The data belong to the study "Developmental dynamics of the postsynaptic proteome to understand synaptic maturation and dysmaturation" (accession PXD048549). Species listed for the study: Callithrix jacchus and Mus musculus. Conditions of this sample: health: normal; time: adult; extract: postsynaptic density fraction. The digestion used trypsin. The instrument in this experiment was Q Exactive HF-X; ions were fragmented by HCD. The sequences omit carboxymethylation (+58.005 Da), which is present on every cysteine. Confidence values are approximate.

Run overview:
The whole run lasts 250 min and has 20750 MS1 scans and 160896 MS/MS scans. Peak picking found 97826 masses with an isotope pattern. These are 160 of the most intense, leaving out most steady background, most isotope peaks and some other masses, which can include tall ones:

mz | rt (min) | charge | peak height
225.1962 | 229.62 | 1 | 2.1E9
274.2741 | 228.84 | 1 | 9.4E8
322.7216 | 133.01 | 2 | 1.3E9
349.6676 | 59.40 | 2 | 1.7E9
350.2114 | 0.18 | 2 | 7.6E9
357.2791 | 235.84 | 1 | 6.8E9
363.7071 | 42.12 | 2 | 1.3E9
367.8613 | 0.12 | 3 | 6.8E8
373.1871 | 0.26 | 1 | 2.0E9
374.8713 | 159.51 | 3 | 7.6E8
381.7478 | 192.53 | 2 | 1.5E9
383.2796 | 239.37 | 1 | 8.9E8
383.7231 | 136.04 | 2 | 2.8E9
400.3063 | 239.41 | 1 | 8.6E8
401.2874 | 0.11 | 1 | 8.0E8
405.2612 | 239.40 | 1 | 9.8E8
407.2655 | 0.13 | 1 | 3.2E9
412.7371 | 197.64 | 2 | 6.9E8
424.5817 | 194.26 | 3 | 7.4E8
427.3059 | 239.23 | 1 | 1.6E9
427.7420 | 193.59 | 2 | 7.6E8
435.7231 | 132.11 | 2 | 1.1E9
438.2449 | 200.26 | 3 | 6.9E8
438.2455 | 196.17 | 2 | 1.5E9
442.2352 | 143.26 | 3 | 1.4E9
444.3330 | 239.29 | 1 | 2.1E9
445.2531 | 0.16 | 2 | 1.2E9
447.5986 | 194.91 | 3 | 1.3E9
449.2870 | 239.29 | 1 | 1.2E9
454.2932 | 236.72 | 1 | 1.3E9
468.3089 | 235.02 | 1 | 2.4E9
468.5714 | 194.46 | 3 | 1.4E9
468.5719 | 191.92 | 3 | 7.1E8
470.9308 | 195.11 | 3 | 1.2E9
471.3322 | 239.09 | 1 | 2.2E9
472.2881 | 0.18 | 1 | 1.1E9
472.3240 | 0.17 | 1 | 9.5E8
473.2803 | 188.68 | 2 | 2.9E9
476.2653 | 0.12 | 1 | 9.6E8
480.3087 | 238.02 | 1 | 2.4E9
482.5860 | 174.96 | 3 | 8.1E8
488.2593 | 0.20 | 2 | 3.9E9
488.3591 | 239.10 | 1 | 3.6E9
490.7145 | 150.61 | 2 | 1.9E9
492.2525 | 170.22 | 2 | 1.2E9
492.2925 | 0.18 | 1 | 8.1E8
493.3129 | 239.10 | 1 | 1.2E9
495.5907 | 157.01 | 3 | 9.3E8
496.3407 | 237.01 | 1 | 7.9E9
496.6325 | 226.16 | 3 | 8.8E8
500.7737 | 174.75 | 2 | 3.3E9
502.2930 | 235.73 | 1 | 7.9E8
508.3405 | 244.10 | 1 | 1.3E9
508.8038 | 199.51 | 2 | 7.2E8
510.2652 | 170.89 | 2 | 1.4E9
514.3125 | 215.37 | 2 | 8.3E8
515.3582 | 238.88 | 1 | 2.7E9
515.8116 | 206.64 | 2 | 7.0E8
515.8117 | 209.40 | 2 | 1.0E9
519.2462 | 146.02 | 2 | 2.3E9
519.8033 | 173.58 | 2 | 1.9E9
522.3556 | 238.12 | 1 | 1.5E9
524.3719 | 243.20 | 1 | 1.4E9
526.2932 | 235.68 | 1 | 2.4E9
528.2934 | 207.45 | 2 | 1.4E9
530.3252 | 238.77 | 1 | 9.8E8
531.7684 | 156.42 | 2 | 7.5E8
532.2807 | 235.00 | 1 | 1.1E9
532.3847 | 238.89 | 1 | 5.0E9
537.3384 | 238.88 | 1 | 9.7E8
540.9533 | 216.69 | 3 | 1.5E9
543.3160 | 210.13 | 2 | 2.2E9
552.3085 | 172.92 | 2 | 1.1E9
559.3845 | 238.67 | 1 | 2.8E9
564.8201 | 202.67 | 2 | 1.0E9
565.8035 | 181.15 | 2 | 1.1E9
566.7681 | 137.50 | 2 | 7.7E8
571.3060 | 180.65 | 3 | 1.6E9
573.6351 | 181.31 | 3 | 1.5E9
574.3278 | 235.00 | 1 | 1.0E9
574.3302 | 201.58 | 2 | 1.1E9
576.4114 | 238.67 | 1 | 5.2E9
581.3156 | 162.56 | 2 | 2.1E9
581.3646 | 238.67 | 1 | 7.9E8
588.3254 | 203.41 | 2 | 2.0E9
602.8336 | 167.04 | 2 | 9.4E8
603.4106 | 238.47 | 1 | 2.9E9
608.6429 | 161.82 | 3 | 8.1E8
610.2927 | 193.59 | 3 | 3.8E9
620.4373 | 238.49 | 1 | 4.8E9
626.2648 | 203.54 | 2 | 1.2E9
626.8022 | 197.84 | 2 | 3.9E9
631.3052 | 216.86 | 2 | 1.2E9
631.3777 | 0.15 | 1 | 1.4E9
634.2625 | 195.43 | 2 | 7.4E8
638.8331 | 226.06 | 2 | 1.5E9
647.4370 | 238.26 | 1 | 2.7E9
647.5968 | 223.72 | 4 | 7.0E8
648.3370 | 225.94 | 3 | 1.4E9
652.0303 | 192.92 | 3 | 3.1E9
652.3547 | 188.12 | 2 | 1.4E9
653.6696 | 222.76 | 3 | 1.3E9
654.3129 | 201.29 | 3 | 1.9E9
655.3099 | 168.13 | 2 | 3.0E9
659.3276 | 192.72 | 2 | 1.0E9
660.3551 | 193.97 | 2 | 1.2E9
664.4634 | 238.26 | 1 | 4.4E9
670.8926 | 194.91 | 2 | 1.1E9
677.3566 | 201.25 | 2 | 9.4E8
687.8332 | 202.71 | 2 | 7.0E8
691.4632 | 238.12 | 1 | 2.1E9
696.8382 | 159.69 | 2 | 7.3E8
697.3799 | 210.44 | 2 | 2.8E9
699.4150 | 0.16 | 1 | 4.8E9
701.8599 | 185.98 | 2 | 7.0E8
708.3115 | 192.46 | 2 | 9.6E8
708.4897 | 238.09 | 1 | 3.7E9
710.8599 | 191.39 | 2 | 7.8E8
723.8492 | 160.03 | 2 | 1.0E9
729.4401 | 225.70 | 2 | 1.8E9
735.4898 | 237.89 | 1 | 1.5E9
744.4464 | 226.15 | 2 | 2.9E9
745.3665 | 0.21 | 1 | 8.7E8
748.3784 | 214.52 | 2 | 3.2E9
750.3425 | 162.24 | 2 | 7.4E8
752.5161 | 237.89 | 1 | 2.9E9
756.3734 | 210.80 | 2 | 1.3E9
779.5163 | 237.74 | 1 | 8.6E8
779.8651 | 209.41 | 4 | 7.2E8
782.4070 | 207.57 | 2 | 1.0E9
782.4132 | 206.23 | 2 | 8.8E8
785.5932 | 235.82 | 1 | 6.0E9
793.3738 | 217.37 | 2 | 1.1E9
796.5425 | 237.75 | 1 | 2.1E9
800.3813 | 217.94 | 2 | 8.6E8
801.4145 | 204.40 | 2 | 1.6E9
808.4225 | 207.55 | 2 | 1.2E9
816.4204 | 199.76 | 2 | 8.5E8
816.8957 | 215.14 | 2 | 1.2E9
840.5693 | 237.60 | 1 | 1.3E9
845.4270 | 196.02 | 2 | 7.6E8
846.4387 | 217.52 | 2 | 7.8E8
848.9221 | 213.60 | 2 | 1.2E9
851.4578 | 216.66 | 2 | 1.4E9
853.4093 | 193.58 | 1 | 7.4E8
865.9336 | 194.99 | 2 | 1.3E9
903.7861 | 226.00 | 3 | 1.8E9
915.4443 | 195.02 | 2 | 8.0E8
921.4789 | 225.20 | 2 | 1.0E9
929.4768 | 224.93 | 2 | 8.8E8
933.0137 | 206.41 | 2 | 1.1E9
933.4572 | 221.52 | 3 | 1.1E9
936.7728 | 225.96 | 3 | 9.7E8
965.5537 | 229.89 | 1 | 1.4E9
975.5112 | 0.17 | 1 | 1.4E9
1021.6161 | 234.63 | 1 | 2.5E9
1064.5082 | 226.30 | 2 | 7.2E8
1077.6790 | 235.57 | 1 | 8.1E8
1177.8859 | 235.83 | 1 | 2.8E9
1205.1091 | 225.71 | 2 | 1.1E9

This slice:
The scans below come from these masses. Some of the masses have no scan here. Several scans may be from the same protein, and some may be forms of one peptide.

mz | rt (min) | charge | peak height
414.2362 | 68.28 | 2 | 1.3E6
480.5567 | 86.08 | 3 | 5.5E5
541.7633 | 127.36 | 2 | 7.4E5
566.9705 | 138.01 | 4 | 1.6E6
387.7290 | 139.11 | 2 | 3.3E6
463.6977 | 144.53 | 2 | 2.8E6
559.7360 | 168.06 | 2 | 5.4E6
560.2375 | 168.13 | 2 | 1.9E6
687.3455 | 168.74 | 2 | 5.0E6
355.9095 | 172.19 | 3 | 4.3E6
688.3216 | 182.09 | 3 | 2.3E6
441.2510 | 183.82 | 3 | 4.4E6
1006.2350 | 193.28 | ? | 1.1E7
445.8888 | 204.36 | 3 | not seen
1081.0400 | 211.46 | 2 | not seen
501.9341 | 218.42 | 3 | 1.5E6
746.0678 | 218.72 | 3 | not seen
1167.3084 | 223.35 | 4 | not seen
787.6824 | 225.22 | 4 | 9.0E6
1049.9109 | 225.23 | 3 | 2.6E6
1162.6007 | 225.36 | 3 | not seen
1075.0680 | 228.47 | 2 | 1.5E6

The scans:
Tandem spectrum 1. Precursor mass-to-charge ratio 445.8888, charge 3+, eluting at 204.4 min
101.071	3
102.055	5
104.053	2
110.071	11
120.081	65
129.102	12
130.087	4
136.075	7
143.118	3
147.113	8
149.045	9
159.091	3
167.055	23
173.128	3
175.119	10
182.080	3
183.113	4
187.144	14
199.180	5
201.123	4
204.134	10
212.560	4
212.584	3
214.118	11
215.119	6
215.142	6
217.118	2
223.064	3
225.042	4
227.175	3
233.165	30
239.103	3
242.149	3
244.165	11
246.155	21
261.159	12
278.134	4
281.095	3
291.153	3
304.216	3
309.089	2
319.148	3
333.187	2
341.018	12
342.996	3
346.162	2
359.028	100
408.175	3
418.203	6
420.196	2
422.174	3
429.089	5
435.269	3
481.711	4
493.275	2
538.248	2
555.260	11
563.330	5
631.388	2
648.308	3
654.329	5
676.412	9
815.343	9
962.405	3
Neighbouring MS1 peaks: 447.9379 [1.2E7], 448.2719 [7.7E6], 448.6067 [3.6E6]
Candidates:
1. FLLFCVHGDAR, probability 0.99
Assigned peaks: imm. F at 120.081, a2 at 233.165, y2 at 246.155, b2 at 261.159, y5 at 555.260, imm. H at 110.071, y1 at 175.119, y7 at 815.343, y4 at 418.203, y6 at 654.329, y8++ at 481.711, y5++ at 278.134, int. LFC at 422.174, y8 at 962.405, y7++ at 408.175, y9++ at 538.248

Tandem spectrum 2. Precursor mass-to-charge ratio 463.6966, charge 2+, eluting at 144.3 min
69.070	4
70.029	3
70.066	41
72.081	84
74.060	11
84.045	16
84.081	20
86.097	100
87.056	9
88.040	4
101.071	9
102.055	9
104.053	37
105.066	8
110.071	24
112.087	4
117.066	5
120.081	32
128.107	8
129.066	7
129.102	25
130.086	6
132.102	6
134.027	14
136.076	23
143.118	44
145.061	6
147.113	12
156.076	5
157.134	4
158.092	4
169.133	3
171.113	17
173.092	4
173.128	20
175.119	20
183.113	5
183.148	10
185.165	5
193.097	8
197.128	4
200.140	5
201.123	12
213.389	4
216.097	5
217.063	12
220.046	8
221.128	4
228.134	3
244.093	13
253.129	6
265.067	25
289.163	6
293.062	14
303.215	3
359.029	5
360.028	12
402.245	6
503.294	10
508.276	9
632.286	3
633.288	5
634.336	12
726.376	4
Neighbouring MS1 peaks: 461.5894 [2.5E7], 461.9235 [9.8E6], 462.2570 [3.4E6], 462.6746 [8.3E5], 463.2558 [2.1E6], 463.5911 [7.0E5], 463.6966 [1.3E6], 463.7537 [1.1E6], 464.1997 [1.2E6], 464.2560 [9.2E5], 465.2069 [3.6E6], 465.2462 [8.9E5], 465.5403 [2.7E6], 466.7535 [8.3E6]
Candidates:
1. MCMTLGGR, probability 0.98
Assigned peaks: imm. L/I at 86.097, imm. M at 104.053, a2 at 265.067, y1 at 175.119, b2 at 293.062, y6 at 634.336, imm. T at 74.060, y5 at 503.294, y3 at 289.163, y4 at 402.245, y1-NH3 at 158.092, imm. R-NH3 at 112.087, int. LGG at 228.134

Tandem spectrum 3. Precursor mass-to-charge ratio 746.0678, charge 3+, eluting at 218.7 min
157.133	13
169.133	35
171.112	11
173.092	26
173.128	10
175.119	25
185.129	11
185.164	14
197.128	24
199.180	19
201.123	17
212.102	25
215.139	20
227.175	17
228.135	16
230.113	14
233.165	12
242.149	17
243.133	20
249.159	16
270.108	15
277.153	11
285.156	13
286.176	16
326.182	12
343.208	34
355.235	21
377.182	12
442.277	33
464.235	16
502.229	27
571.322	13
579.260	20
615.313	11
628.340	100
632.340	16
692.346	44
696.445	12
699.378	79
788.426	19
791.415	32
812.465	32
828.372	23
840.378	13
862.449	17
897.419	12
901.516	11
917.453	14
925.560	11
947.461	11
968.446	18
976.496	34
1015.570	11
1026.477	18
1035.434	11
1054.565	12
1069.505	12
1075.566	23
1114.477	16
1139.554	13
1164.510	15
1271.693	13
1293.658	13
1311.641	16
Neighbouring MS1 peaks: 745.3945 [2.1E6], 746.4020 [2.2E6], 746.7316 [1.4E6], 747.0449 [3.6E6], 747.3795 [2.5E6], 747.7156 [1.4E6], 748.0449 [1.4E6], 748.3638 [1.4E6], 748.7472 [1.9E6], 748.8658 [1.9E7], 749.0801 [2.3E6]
Candidates:
1. TALPTPGSSAGELELLAGEVPAR, probability 0.99
Assigned peaks: y6 at 628.340, y7 at 699.378, y3 at 343.208, y4 at 442.277, y8 at 812.465, y16-NH3++ at 791.415, b2 at 173.092, y1 at 175.119, int. LLAG at 355.235, int. LAG at 242.149, b14 at 1311.641, b3 at 286.176, y5 at 571.322, y3-NH3 at 326.182

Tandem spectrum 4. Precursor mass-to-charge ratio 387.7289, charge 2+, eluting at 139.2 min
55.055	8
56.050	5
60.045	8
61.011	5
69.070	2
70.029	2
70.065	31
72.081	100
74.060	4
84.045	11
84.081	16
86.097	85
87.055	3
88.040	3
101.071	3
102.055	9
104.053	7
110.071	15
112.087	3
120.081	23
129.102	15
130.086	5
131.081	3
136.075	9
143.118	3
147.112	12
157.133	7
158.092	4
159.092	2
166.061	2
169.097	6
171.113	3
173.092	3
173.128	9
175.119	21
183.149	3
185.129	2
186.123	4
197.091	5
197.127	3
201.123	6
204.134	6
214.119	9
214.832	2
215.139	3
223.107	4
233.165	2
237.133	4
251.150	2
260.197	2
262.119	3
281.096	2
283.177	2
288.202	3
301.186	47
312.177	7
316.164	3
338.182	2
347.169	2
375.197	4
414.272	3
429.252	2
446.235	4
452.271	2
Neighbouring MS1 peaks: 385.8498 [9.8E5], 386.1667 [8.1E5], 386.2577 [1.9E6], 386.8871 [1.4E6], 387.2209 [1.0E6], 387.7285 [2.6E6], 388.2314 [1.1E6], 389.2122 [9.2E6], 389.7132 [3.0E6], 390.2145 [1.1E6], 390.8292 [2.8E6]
Candidates:
1. VNFIPGK, probability 0.95
Assigned peaks: imm. V at 72.081, imm. L/I at 86.097, y3 at 301.186, imm. P at 70.065, imm. F at 120.081, imm. K-NH3 at 84.081, y1-H2O at 129.102, y1 at 147.112, b2 at 214.119, y2 at 204.134, b2-NH3 at 197.091, y1-NH3 at 130.086, a2 at 186.123, imm. N at 87.055, int. NF at 262.119, y4 at 414.272, y3-H2O at 283.177

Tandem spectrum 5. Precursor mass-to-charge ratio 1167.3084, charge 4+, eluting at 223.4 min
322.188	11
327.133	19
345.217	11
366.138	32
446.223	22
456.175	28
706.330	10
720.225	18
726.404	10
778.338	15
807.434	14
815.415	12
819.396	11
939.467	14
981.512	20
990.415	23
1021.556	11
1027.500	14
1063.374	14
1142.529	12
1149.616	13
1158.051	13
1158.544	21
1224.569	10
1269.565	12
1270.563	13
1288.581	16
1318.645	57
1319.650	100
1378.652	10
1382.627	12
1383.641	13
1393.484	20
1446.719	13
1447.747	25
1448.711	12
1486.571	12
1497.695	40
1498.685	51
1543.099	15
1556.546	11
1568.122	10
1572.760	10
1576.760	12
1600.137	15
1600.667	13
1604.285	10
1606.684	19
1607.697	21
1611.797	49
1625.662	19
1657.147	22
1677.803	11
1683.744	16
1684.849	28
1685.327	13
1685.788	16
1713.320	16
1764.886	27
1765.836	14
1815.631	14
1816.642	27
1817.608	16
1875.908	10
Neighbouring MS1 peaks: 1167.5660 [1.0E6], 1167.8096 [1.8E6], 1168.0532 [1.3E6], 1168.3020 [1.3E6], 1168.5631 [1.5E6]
Candidates:
1. LKPRPHASDTAQFAGKEQTYYQGRHLGDTFGEDWQQTPFR selected as M+2, probability 0.15
2. LKPRPHASDTAQFAGKEQ[Deamidated]TYYQGRHLGDTFGEDWQQTPFR selected as M+1, probability 0.10
3. LKPRPHASDTAQ[Deamidated]FAGKEQTYYQGRHLGDTFGEDWQQTPFR selected as M+1, probability 0.10
4. LKPRPHASDTAQFAGKEQTYYQ[Deamidated]GRHLGDTFGEDWQQTPFR selected as M+1, probability 0.10
5. something else, probability 0.55
Assigned peaks (first sequence): y14 at 1683.744, y2 at 322.188, y26++ at 1572.760

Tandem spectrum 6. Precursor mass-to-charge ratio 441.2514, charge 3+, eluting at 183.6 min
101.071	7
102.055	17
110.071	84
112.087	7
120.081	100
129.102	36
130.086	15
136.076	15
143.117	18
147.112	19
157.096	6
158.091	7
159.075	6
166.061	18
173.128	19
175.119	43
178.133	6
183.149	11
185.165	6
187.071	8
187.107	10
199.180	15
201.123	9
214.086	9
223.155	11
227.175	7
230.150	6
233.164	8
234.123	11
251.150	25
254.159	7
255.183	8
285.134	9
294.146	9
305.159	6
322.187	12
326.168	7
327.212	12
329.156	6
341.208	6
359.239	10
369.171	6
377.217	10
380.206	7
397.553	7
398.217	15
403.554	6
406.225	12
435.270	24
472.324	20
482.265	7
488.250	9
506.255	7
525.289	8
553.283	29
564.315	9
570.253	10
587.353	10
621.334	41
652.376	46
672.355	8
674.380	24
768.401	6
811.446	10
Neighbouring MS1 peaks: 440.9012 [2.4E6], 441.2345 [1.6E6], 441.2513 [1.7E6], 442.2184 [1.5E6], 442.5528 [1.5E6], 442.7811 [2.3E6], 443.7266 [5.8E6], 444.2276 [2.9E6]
Candidates:
1. LHFLHSDLALR, probability 0.99
Assigned peaks: imm. F at 120.081, imm. H at 110.071, y1 at 175.119, b2 at 251.150, y6 at 674.380, y4 at 472.324, b3 at 398.217, y7++ at 406.225, a2 at 223.155, y7 at 811.446, y3 at 359.239, y5 at 587.353, y1-NH3 at 158.091, b3-H2O at 380.206, imm. R-NH3 at 112.087, b8++ at 482.265, y10+++ at 403.554

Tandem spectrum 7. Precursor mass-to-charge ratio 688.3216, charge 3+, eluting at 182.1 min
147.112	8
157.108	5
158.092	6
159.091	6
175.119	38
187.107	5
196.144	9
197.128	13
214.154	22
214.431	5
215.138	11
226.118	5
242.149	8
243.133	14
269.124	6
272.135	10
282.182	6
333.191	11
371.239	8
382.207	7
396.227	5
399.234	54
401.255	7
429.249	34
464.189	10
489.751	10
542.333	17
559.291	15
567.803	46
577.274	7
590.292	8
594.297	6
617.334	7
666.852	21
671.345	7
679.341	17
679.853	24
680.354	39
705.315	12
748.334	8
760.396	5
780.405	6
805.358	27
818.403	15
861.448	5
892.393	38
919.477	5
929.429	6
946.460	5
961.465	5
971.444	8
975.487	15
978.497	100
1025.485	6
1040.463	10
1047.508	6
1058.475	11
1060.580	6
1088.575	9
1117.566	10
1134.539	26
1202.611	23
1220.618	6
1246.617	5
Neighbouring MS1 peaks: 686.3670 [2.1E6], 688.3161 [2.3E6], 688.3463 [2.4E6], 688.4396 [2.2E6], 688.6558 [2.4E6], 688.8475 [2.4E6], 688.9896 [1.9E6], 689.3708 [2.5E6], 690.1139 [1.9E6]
Candidates:
1. KPPEFEGGESLSGGNLCQR, probability 0.90
Assigned peaks: y1 at 175.119, y8 at 892.393, y7 at 805.358, b10 at 1058.475, y3 at 464.189, b10-H2O at 1040.463, y6 at 748.334, b9 at 971.444, y4 at 577.274, y1-NH3 at 158.092, y1-H2O at 157.108

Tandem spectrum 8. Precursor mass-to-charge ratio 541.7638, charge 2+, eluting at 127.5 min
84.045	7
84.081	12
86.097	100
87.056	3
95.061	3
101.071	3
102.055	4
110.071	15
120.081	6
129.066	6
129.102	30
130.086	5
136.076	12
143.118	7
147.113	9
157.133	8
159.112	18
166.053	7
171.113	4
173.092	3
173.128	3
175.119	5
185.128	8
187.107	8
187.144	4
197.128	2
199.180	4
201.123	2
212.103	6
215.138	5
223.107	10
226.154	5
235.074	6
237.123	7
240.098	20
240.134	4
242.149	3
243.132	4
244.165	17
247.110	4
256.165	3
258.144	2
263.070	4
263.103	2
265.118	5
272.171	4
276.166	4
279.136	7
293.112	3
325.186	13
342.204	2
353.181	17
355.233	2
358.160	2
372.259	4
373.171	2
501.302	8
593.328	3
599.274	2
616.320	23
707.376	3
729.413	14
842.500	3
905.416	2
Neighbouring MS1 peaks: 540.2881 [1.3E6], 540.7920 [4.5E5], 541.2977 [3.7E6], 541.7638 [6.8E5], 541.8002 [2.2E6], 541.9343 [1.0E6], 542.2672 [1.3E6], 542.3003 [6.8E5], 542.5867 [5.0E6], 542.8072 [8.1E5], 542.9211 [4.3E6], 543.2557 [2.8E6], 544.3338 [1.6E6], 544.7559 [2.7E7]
Candidates:
1. TCINPVYSK, probability 0.99
Assigned peaks: imm. L/I at 86.097, y1-H2O at 129.102, int. INP at 325.186, imm. Y at 136.076, imm. K-NH3 at 84.081, y1 at 147.113, a2 at 235.074, y1-NH3 at 130.086, b2 at 263.070, y5 at 593.328, imm. N at 87.056, y6 at 707.376

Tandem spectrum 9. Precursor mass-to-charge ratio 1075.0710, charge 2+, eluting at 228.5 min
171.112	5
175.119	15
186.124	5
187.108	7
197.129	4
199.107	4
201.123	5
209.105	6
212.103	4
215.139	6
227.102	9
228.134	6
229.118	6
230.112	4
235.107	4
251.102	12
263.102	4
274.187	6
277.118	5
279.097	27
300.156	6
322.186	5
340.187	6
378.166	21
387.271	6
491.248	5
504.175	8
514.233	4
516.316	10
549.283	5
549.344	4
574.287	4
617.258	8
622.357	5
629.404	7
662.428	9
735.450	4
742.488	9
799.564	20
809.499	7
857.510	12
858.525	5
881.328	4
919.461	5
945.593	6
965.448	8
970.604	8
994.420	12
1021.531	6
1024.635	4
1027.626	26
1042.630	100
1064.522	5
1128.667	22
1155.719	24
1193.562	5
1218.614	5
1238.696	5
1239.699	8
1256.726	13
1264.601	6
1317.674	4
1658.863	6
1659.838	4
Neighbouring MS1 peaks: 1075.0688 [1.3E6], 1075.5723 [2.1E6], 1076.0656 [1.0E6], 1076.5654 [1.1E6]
Candidates:
1. DYVLDCNILPPLLQLFSK, probability 0.99
Assigned peaks: y9 at 1042.630, b2 at 279.097, y10 at 1155.719, b3 at 378.166, a2 at 251.102, b8 at 994.420, int. PPLLQL at 662.428, int. LDCN at 504.175, y14 at 1658.863, y8 at 945.593, b4 at 491.248, y5 at 622.357, y9-H2O at 1024.635, b7 at 881.328, y6 at 735.450, int. PPLLQ at 549.344

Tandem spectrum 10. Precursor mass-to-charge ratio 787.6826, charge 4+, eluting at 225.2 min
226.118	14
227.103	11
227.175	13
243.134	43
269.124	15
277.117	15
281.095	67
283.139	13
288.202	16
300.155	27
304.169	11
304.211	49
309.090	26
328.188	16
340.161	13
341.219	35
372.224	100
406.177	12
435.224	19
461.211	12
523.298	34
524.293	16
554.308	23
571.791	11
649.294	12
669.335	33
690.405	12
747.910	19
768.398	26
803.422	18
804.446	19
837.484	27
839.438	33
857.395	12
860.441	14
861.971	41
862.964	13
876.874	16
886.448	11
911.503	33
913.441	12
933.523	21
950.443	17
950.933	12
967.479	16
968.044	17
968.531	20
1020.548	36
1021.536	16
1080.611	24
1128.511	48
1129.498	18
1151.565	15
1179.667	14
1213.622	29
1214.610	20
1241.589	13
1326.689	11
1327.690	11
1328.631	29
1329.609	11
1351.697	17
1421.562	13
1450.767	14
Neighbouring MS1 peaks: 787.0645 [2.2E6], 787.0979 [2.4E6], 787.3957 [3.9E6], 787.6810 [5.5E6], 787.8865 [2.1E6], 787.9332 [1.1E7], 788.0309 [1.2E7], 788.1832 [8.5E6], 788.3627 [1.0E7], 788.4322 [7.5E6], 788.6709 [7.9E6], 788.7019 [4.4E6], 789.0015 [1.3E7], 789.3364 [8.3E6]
Candidates:
1. KTPESFLGPNAALVDLDSLVSRPGPTLPGAK, probability 0.90
Assigned peaks: y4 at 372.224, y17++ at 861.971, y18++ at 911.503, b12 at 1213.622, y9 at 837.484, y11 at 1080.611, y15++ at 747.910, y16++ at 804.446, b7 at 803.422, y19++ at 968.044, int. GPN at 269.124, y29-H2O++ at 1450.767, y12 at 1179.667, int. PGA at 226.118, b8 at 860.441, int. GPNA at 340.161, int. PNA at 283.139, y14++ at 690.405, b13 isotope at 1327.690, b13 at 1326.689, b11++ at 571.791
Another precursor seems to contribute: LEGYWGEAQSLCQAVDEHLR, charge 3, m/z 788.03; its peaks: b2 at 243.134, y2 at 288.202, b3 at 300.155, b5 at 649.294, y6 at 768.398, y7 at 839.438, y9 at 1128.511, y10 at 1241.589

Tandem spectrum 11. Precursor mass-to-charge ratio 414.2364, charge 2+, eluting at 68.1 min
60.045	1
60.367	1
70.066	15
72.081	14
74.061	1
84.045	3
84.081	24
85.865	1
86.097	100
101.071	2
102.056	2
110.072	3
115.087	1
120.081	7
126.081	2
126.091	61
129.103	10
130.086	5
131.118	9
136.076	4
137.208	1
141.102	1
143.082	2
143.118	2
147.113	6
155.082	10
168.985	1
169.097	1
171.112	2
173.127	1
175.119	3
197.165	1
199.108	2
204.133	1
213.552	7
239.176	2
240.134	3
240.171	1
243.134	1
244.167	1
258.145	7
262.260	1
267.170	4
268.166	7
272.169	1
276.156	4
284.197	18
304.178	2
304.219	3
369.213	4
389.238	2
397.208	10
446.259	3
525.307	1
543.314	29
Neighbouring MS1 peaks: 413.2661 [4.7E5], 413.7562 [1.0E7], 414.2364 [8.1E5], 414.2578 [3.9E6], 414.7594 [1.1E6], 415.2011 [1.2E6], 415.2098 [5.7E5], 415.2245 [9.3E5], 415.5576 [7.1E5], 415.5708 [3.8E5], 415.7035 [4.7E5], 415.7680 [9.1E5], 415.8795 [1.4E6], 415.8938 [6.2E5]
Candidates: unknown

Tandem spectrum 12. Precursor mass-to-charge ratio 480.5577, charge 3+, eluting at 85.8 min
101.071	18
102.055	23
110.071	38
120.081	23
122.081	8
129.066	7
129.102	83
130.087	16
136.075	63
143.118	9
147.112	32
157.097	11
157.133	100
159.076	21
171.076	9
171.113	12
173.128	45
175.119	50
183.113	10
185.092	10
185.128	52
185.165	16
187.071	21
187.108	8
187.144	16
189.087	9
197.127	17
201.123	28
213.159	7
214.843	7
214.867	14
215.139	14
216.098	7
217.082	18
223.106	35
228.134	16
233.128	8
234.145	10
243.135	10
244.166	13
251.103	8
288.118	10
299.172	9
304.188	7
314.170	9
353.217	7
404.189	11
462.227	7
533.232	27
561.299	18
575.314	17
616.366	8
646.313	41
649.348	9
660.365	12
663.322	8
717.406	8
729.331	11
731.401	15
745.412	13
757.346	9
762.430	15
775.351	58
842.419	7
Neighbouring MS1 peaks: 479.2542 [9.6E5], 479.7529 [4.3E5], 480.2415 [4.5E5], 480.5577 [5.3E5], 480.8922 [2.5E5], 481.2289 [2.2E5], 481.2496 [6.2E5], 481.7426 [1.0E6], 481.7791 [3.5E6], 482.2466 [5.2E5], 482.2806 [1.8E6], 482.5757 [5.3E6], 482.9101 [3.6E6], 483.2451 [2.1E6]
Candidates: no confident match

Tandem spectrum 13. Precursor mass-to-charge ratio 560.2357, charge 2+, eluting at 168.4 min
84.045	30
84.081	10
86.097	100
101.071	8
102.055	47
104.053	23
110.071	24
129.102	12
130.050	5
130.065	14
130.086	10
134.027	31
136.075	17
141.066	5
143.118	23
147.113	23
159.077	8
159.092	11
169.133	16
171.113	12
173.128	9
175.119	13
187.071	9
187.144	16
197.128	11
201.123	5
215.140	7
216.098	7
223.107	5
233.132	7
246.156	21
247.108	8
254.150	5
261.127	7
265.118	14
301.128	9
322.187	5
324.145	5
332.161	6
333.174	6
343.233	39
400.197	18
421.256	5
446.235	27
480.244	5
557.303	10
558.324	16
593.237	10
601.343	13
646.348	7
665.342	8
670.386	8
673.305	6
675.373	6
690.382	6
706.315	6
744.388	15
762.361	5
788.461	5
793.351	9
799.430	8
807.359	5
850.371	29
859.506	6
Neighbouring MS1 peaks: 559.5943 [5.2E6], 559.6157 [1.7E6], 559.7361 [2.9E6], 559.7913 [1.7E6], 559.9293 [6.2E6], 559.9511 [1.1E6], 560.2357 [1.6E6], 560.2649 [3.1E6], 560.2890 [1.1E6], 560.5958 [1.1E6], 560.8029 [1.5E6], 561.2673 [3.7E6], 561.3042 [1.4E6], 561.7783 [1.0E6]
Candidates:
1. EYCPM[Oxidation]VFR selected as M+1, probability 0.55
2. something else, probability 0.45
Assigned peaks: a1 at 102.055, imm. E-H2O at 84.045, imm. M at 104.053, imm. Y at 136.075, a2 at 265.118, y1 at 175.119, y5-CH4SO at 601.343, y5 at 665.342, y5++ at 333.174, y6-CH4SO at 762.361, y2 at 322.187, y3 at 421.256

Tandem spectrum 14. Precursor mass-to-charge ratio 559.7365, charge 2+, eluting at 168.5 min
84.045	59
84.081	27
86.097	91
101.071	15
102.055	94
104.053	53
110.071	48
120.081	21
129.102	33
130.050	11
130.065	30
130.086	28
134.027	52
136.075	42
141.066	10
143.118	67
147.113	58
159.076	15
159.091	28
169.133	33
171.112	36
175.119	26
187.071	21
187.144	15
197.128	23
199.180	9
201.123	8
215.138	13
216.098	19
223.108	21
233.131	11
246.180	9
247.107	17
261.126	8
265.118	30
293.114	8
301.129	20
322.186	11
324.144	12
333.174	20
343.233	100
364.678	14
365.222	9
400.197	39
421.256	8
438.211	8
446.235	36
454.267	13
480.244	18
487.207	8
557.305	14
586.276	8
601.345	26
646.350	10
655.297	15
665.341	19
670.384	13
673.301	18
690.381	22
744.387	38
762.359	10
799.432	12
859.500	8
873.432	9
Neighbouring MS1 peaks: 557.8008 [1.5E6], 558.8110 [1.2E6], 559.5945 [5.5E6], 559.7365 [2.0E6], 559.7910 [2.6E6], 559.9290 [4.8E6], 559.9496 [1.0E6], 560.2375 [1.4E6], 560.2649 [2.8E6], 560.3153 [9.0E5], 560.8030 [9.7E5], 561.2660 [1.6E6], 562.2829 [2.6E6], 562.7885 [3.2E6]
Candidates:
1. EYCPM[Oxidation]VFR, probability 0.99
Assigned peaks: a1 at 102.055, imm. E-H2O at 84.045, imm. M at 104.053, imm. Y at 136.075, a2 at 265.118, y1 at 175.119, y5-CH4SO at 601.345, imm. F at 120.081, y5++ at 333.174, y5 at 665.341, y2 at 322.186, y6-CH4SO at 762.359, y3 at 421.256, b2 at 293.114

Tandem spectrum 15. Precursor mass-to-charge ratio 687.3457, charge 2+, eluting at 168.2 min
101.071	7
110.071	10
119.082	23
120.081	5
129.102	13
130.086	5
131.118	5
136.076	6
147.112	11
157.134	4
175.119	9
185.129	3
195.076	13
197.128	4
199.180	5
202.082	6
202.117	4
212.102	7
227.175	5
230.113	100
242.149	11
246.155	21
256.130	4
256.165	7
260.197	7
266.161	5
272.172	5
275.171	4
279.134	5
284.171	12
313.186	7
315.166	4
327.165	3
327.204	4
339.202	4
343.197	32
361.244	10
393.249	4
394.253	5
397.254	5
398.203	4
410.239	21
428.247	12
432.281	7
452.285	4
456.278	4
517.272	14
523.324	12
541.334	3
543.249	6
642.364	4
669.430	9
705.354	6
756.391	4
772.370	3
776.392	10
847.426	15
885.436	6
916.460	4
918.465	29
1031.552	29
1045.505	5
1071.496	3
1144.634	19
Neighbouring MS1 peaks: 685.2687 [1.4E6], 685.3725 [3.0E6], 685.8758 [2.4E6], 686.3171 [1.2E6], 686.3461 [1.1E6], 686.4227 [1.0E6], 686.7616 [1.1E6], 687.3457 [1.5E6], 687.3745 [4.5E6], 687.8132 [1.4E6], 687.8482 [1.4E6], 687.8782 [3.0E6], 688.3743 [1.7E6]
Candidates:
1. AASVECISPVSPR, probability 0.90
Assigned peaks: b3 at 230.113, y1 at 175.119, b3-H2O at 212.102, y2 at 272.172, y9 at 1045.505, y6 at 642.364, a3 at 202.117, y8 at 916.460

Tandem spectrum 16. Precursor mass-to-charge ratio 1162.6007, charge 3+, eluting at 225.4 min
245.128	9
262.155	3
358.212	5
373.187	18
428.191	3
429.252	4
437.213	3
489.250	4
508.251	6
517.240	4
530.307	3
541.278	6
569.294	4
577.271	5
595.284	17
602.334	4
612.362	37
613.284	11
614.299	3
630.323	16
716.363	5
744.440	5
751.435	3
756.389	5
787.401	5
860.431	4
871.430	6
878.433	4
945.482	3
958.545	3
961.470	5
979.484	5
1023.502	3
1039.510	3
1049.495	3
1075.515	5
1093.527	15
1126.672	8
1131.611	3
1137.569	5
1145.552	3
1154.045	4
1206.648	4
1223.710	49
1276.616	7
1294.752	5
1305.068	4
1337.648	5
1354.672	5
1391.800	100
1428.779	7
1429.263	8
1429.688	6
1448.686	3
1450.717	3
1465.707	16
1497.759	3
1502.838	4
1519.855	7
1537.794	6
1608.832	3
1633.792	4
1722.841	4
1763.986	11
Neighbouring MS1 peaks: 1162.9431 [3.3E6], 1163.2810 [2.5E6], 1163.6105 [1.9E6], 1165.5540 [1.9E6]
Candidates:
1. ASNPFLPGGGPAASPSVTNPFQPAPPATLTLNQLR, probability 0.90
Assigned peaks: y13 at 1391.800, y11 at 1223.710, y11++ at 612.362, int. PFQ at 373.187, b6 at 630.323, y16 at 1763.986, a3 at 245.128, y10 at 1126.672, y14 at 1519.855, y29++ at 1428.779, int. PFQPA at 541.278, y12 at 1294.752, int. PFL at 358.212, b13 at 1137.569, y6 at 744.440, b5 at 517.240, a6 at 602.334, y14-NH3 at 1502.838, b19 at 1722.841, a5 at 489.250, y21++ at 1131.611, b12-NH3 at 1049.495, int. PGGGPA at 437.213, b18 at 1608.832, y4 at 530.307, y14-H2O++ at 751.435

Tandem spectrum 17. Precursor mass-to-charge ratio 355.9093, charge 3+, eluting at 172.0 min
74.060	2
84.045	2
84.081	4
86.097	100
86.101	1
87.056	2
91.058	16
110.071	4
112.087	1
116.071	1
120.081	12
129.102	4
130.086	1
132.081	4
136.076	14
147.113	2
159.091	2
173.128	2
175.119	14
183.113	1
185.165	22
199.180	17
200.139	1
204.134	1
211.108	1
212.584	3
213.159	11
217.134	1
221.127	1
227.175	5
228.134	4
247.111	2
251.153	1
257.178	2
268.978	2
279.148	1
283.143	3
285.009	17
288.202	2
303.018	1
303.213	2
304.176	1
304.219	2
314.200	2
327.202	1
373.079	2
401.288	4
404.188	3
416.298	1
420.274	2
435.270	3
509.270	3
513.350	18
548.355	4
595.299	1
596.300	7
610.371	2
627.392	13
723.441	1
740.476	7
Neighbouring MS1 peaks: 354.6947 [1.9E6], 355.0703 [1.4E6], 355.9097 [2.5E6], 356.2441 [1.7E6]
Candidates:
1. LLVLNPIKR, probability 0.99
Assigned peaks: imm. L/I at 86.097, int. LV-CO at 185.165, y4 at 513.350, a2 at 199.180, y1 at 175.119, y5 at 627.392, int. LV at 213.159, y6 at 740.476, b2 at 227.175, imm. K-NH3 at 84.081, int. LN at 228.134, imm. N at 87.056, y5++ at 314.200, y5-NH3 at 610.371, y7++ at 420.274, y4++ at 257.178, y2 at 303.213, imm. R-NH3 at 112.087, y3 at 416.298, y3-NH3++ at 200.139, int. VLN at 327.202

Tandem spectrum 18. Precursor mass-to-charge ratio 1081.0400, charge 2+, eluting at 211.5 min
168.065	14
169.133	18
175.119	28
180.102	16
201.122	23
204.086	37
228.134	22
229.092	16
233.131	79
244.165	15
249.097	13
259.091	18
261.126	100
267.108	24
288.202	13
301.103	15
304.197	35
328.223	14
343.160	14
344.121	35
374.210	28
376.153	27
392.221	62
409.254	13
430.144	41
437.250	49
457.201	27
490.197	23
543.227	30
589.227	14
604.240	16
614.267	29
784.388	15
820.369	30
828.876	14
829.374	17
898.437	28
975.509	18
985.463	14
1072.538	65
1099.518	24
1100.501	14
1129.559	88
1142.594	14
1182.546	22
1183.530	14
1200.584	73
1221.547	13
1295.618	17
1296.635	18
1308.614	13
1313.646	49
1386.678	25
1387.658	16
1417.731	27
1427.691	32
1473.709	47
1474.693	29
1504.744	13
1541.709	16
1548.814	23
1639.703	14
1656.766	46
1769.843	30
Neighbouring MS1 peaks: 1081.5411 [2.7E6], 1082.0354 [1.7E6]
Candidates:
1. SIVHPSYNSNTLNNDIM[Oxidation]LI, probability 0.99
Assigned peaks: b11 at 1200.584, parent-NH3++ at 1072.538, y3 at 392.221, b12 at 1313.646, b4 at 437.250, b15 at 1656.766, int. NND at 344.121, b13 at 1427.691, b16 at 1769.843, b15-NH3++ at 820.369, b8 at 898.437, y3-H2O at 374.210, int. LNND at 457.201, int. DIM[Oxidation] at 376.153, b10 at 1099.518, b2 at 201.122, int. NDIM[Oxidation] at 490.197, b11-H2O at 1182.546, b12-NH3 at 1296.635, b15++ isotope at 829.374, b12-H2O at 1295.618, b14 at 1541.709, b7 at 784.388, b15++ at 828.876, b11-NH3 at 1183.530, y3-CH4SO at 328.223, b15-NH3 at 1639.703, b9 at 985.463, int. NDI at 343.160, a4 at 409.254

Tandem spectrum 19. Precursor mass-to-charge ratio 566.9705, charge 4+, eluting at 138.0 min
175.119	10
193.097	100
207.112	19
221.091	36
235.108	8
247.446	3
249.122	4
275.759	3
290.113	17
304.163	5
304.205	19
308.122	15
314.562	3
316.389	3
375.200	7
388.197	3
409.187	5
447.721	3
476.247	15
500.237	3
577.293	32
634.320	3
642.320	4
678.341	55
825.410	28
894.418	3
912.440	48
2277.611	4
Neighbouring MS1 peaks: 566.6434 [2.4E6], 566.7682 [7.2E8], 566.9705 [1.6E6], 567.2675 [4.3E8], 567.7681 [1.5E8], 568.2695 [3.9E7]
Candidates: no reliable match
Seems to contain ions of: GYSFTTTAER, charge 2, m/z 566.77; its peaks: y1 at 175.119, b2 at 221.091, y2 at 304.163, b3 at 308.122, y3 at 375.200, y4 at 476.247, y5 at 577.293, y6 at 678.341, y7 at 825.410, y8 at 912.440

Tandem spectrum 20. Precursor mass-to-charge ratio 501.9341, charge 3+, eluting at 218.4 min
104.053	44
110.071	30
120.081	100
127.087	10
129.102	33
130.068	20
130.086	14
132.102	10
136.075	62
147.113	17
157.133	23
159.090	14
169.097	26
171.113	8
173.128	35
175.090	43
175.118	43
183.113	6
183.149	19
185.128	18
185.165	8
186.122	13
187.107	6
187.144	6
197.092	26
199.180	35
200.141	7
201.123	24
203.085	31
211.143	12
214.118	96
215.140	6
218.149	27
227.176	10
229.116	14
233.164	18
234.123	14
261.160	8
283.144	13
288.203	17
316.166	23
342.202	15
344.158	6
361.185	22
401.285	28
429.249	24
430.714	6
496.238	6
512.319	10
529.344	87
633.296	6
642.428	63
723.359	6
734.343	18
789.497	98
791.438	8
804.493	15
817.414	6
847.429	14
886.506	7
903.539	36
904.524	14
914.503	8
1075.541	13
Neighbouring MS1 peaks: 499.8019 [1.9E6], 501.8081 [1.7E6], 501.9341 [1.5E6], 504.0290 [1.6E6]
Candidates:
1. MAIIDILTHYDAK, probability 0.99
Assigned peaks: imm. Y at 136.075, imm. M at 104.053, a2 at 175.090, y1-H2O at 129.102, b2 at 203.085, imm. H at 110.071, y2 at 218.149, y2-NH3 at 201.123, b4 at 429.249, b3 at 316.166, y6 at 734.343, y1 at 147.113, int. IID at 342.202, y1-NH3 at 130.086, y7 at 847.429, y9 at 1075.541, y2-H2O at 200.141, y4 at 496.238, y5 at 633.296

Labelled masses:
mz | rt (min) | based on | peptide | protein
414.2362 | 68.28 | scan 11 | unlabelled | -
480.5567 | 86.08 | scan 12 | unlabelled | -
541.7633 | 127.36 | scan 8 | TCINPVYSK | Cpne4
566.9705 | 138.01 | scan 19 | unlabelled | -
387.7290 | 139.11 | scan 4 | VNFIPGK | AFG3L2
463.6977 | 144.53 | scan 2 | MCMTLGGR | AFG3L2
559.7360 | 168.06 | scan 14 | EYCPM[Oxidation]VFR | PIP4K2A (or a close relative)
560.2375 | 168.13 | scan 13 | EYCPM[Oxidation]VFR selected as M+1 (uncertain) | PIP4K2A (or a close relative), if the peptide is right
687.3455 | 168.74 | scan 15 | AASVECISPVSPR | SHC3
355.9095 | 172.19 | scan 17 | LLVLNPIKR | MARK1
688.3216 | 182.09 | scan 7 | KPPEFEGGESLSGGNLCQR | MARK1
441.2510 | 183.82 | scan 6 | LHFLHSDLALR | LMTK2
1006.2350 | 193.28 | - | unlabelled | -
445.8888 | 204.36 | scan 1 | FLLFCVHGDAR | MARK1
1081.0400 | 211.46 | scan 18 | SIVHPSYNSNTLNNDIM[Oxidation]LI | PRSS1 of Bos taurus, a contaminant
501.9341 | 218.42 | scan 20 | MAIIDILTHYDAK | PIP4K2A
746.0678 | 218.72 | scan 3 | TALPTPGSSAGELELLAGEVPAR | EPN1
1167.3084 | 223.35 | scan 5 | LKPRPHASDTAQFAGKEQTYYQGRHLGDTFGEDWQQTPFR selected as M+2 (only a guess) | SHC3, if the peptide is right
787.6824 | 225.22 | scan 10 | KTPESFLGPNAALVDLDSLVSRPGPTLPGAK | EPN1
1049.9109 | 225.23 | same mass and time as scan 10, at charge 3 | KTPESFLGPNAALVDLDSLVSRPGPTLPGAK | EPN1
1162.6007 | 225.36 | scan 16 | ASNPFLPGGGPAASPSVTNPFQPAPPATLTLNQLR | EPN1
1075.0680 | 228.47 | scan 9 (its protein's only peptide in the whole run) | DYVLDCNILPPLLQLFSK | KPNA1 (rests on one peptide)

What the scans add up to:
- Scans 1, 7 and 17: 3 peptides of Serine/threonine-protein kinase MARK1 (MARK1, F7HV61). These scans cover residues 291-299, 371-389 and 764-774 of its 821 residues.
- Scans 2 and 4: 2 peptides of AFG3 like matrix AAA peptidase subunit 2 (AFG3L2, F7I3C6). These scans cover residues 199-205 and 626-633 of its 798 residues.
- Scans 3, 10 and 16: 3 peptides of Epsin 1 (EPN1, U3D4W5). These scans cover residues 412-434 and 469-534 of its 576 residues.
- Scans 14 and 20: 2 peptides of Phosphatidylinositol 5-phosphate 4-kinase type-2 alpha (PIP4K2A, U3DNG3). These scans cover residues 92-99 and 355-367 of its 406 residues. 1 of the peptides could also come from a close relative. Scan 13 may belong here too.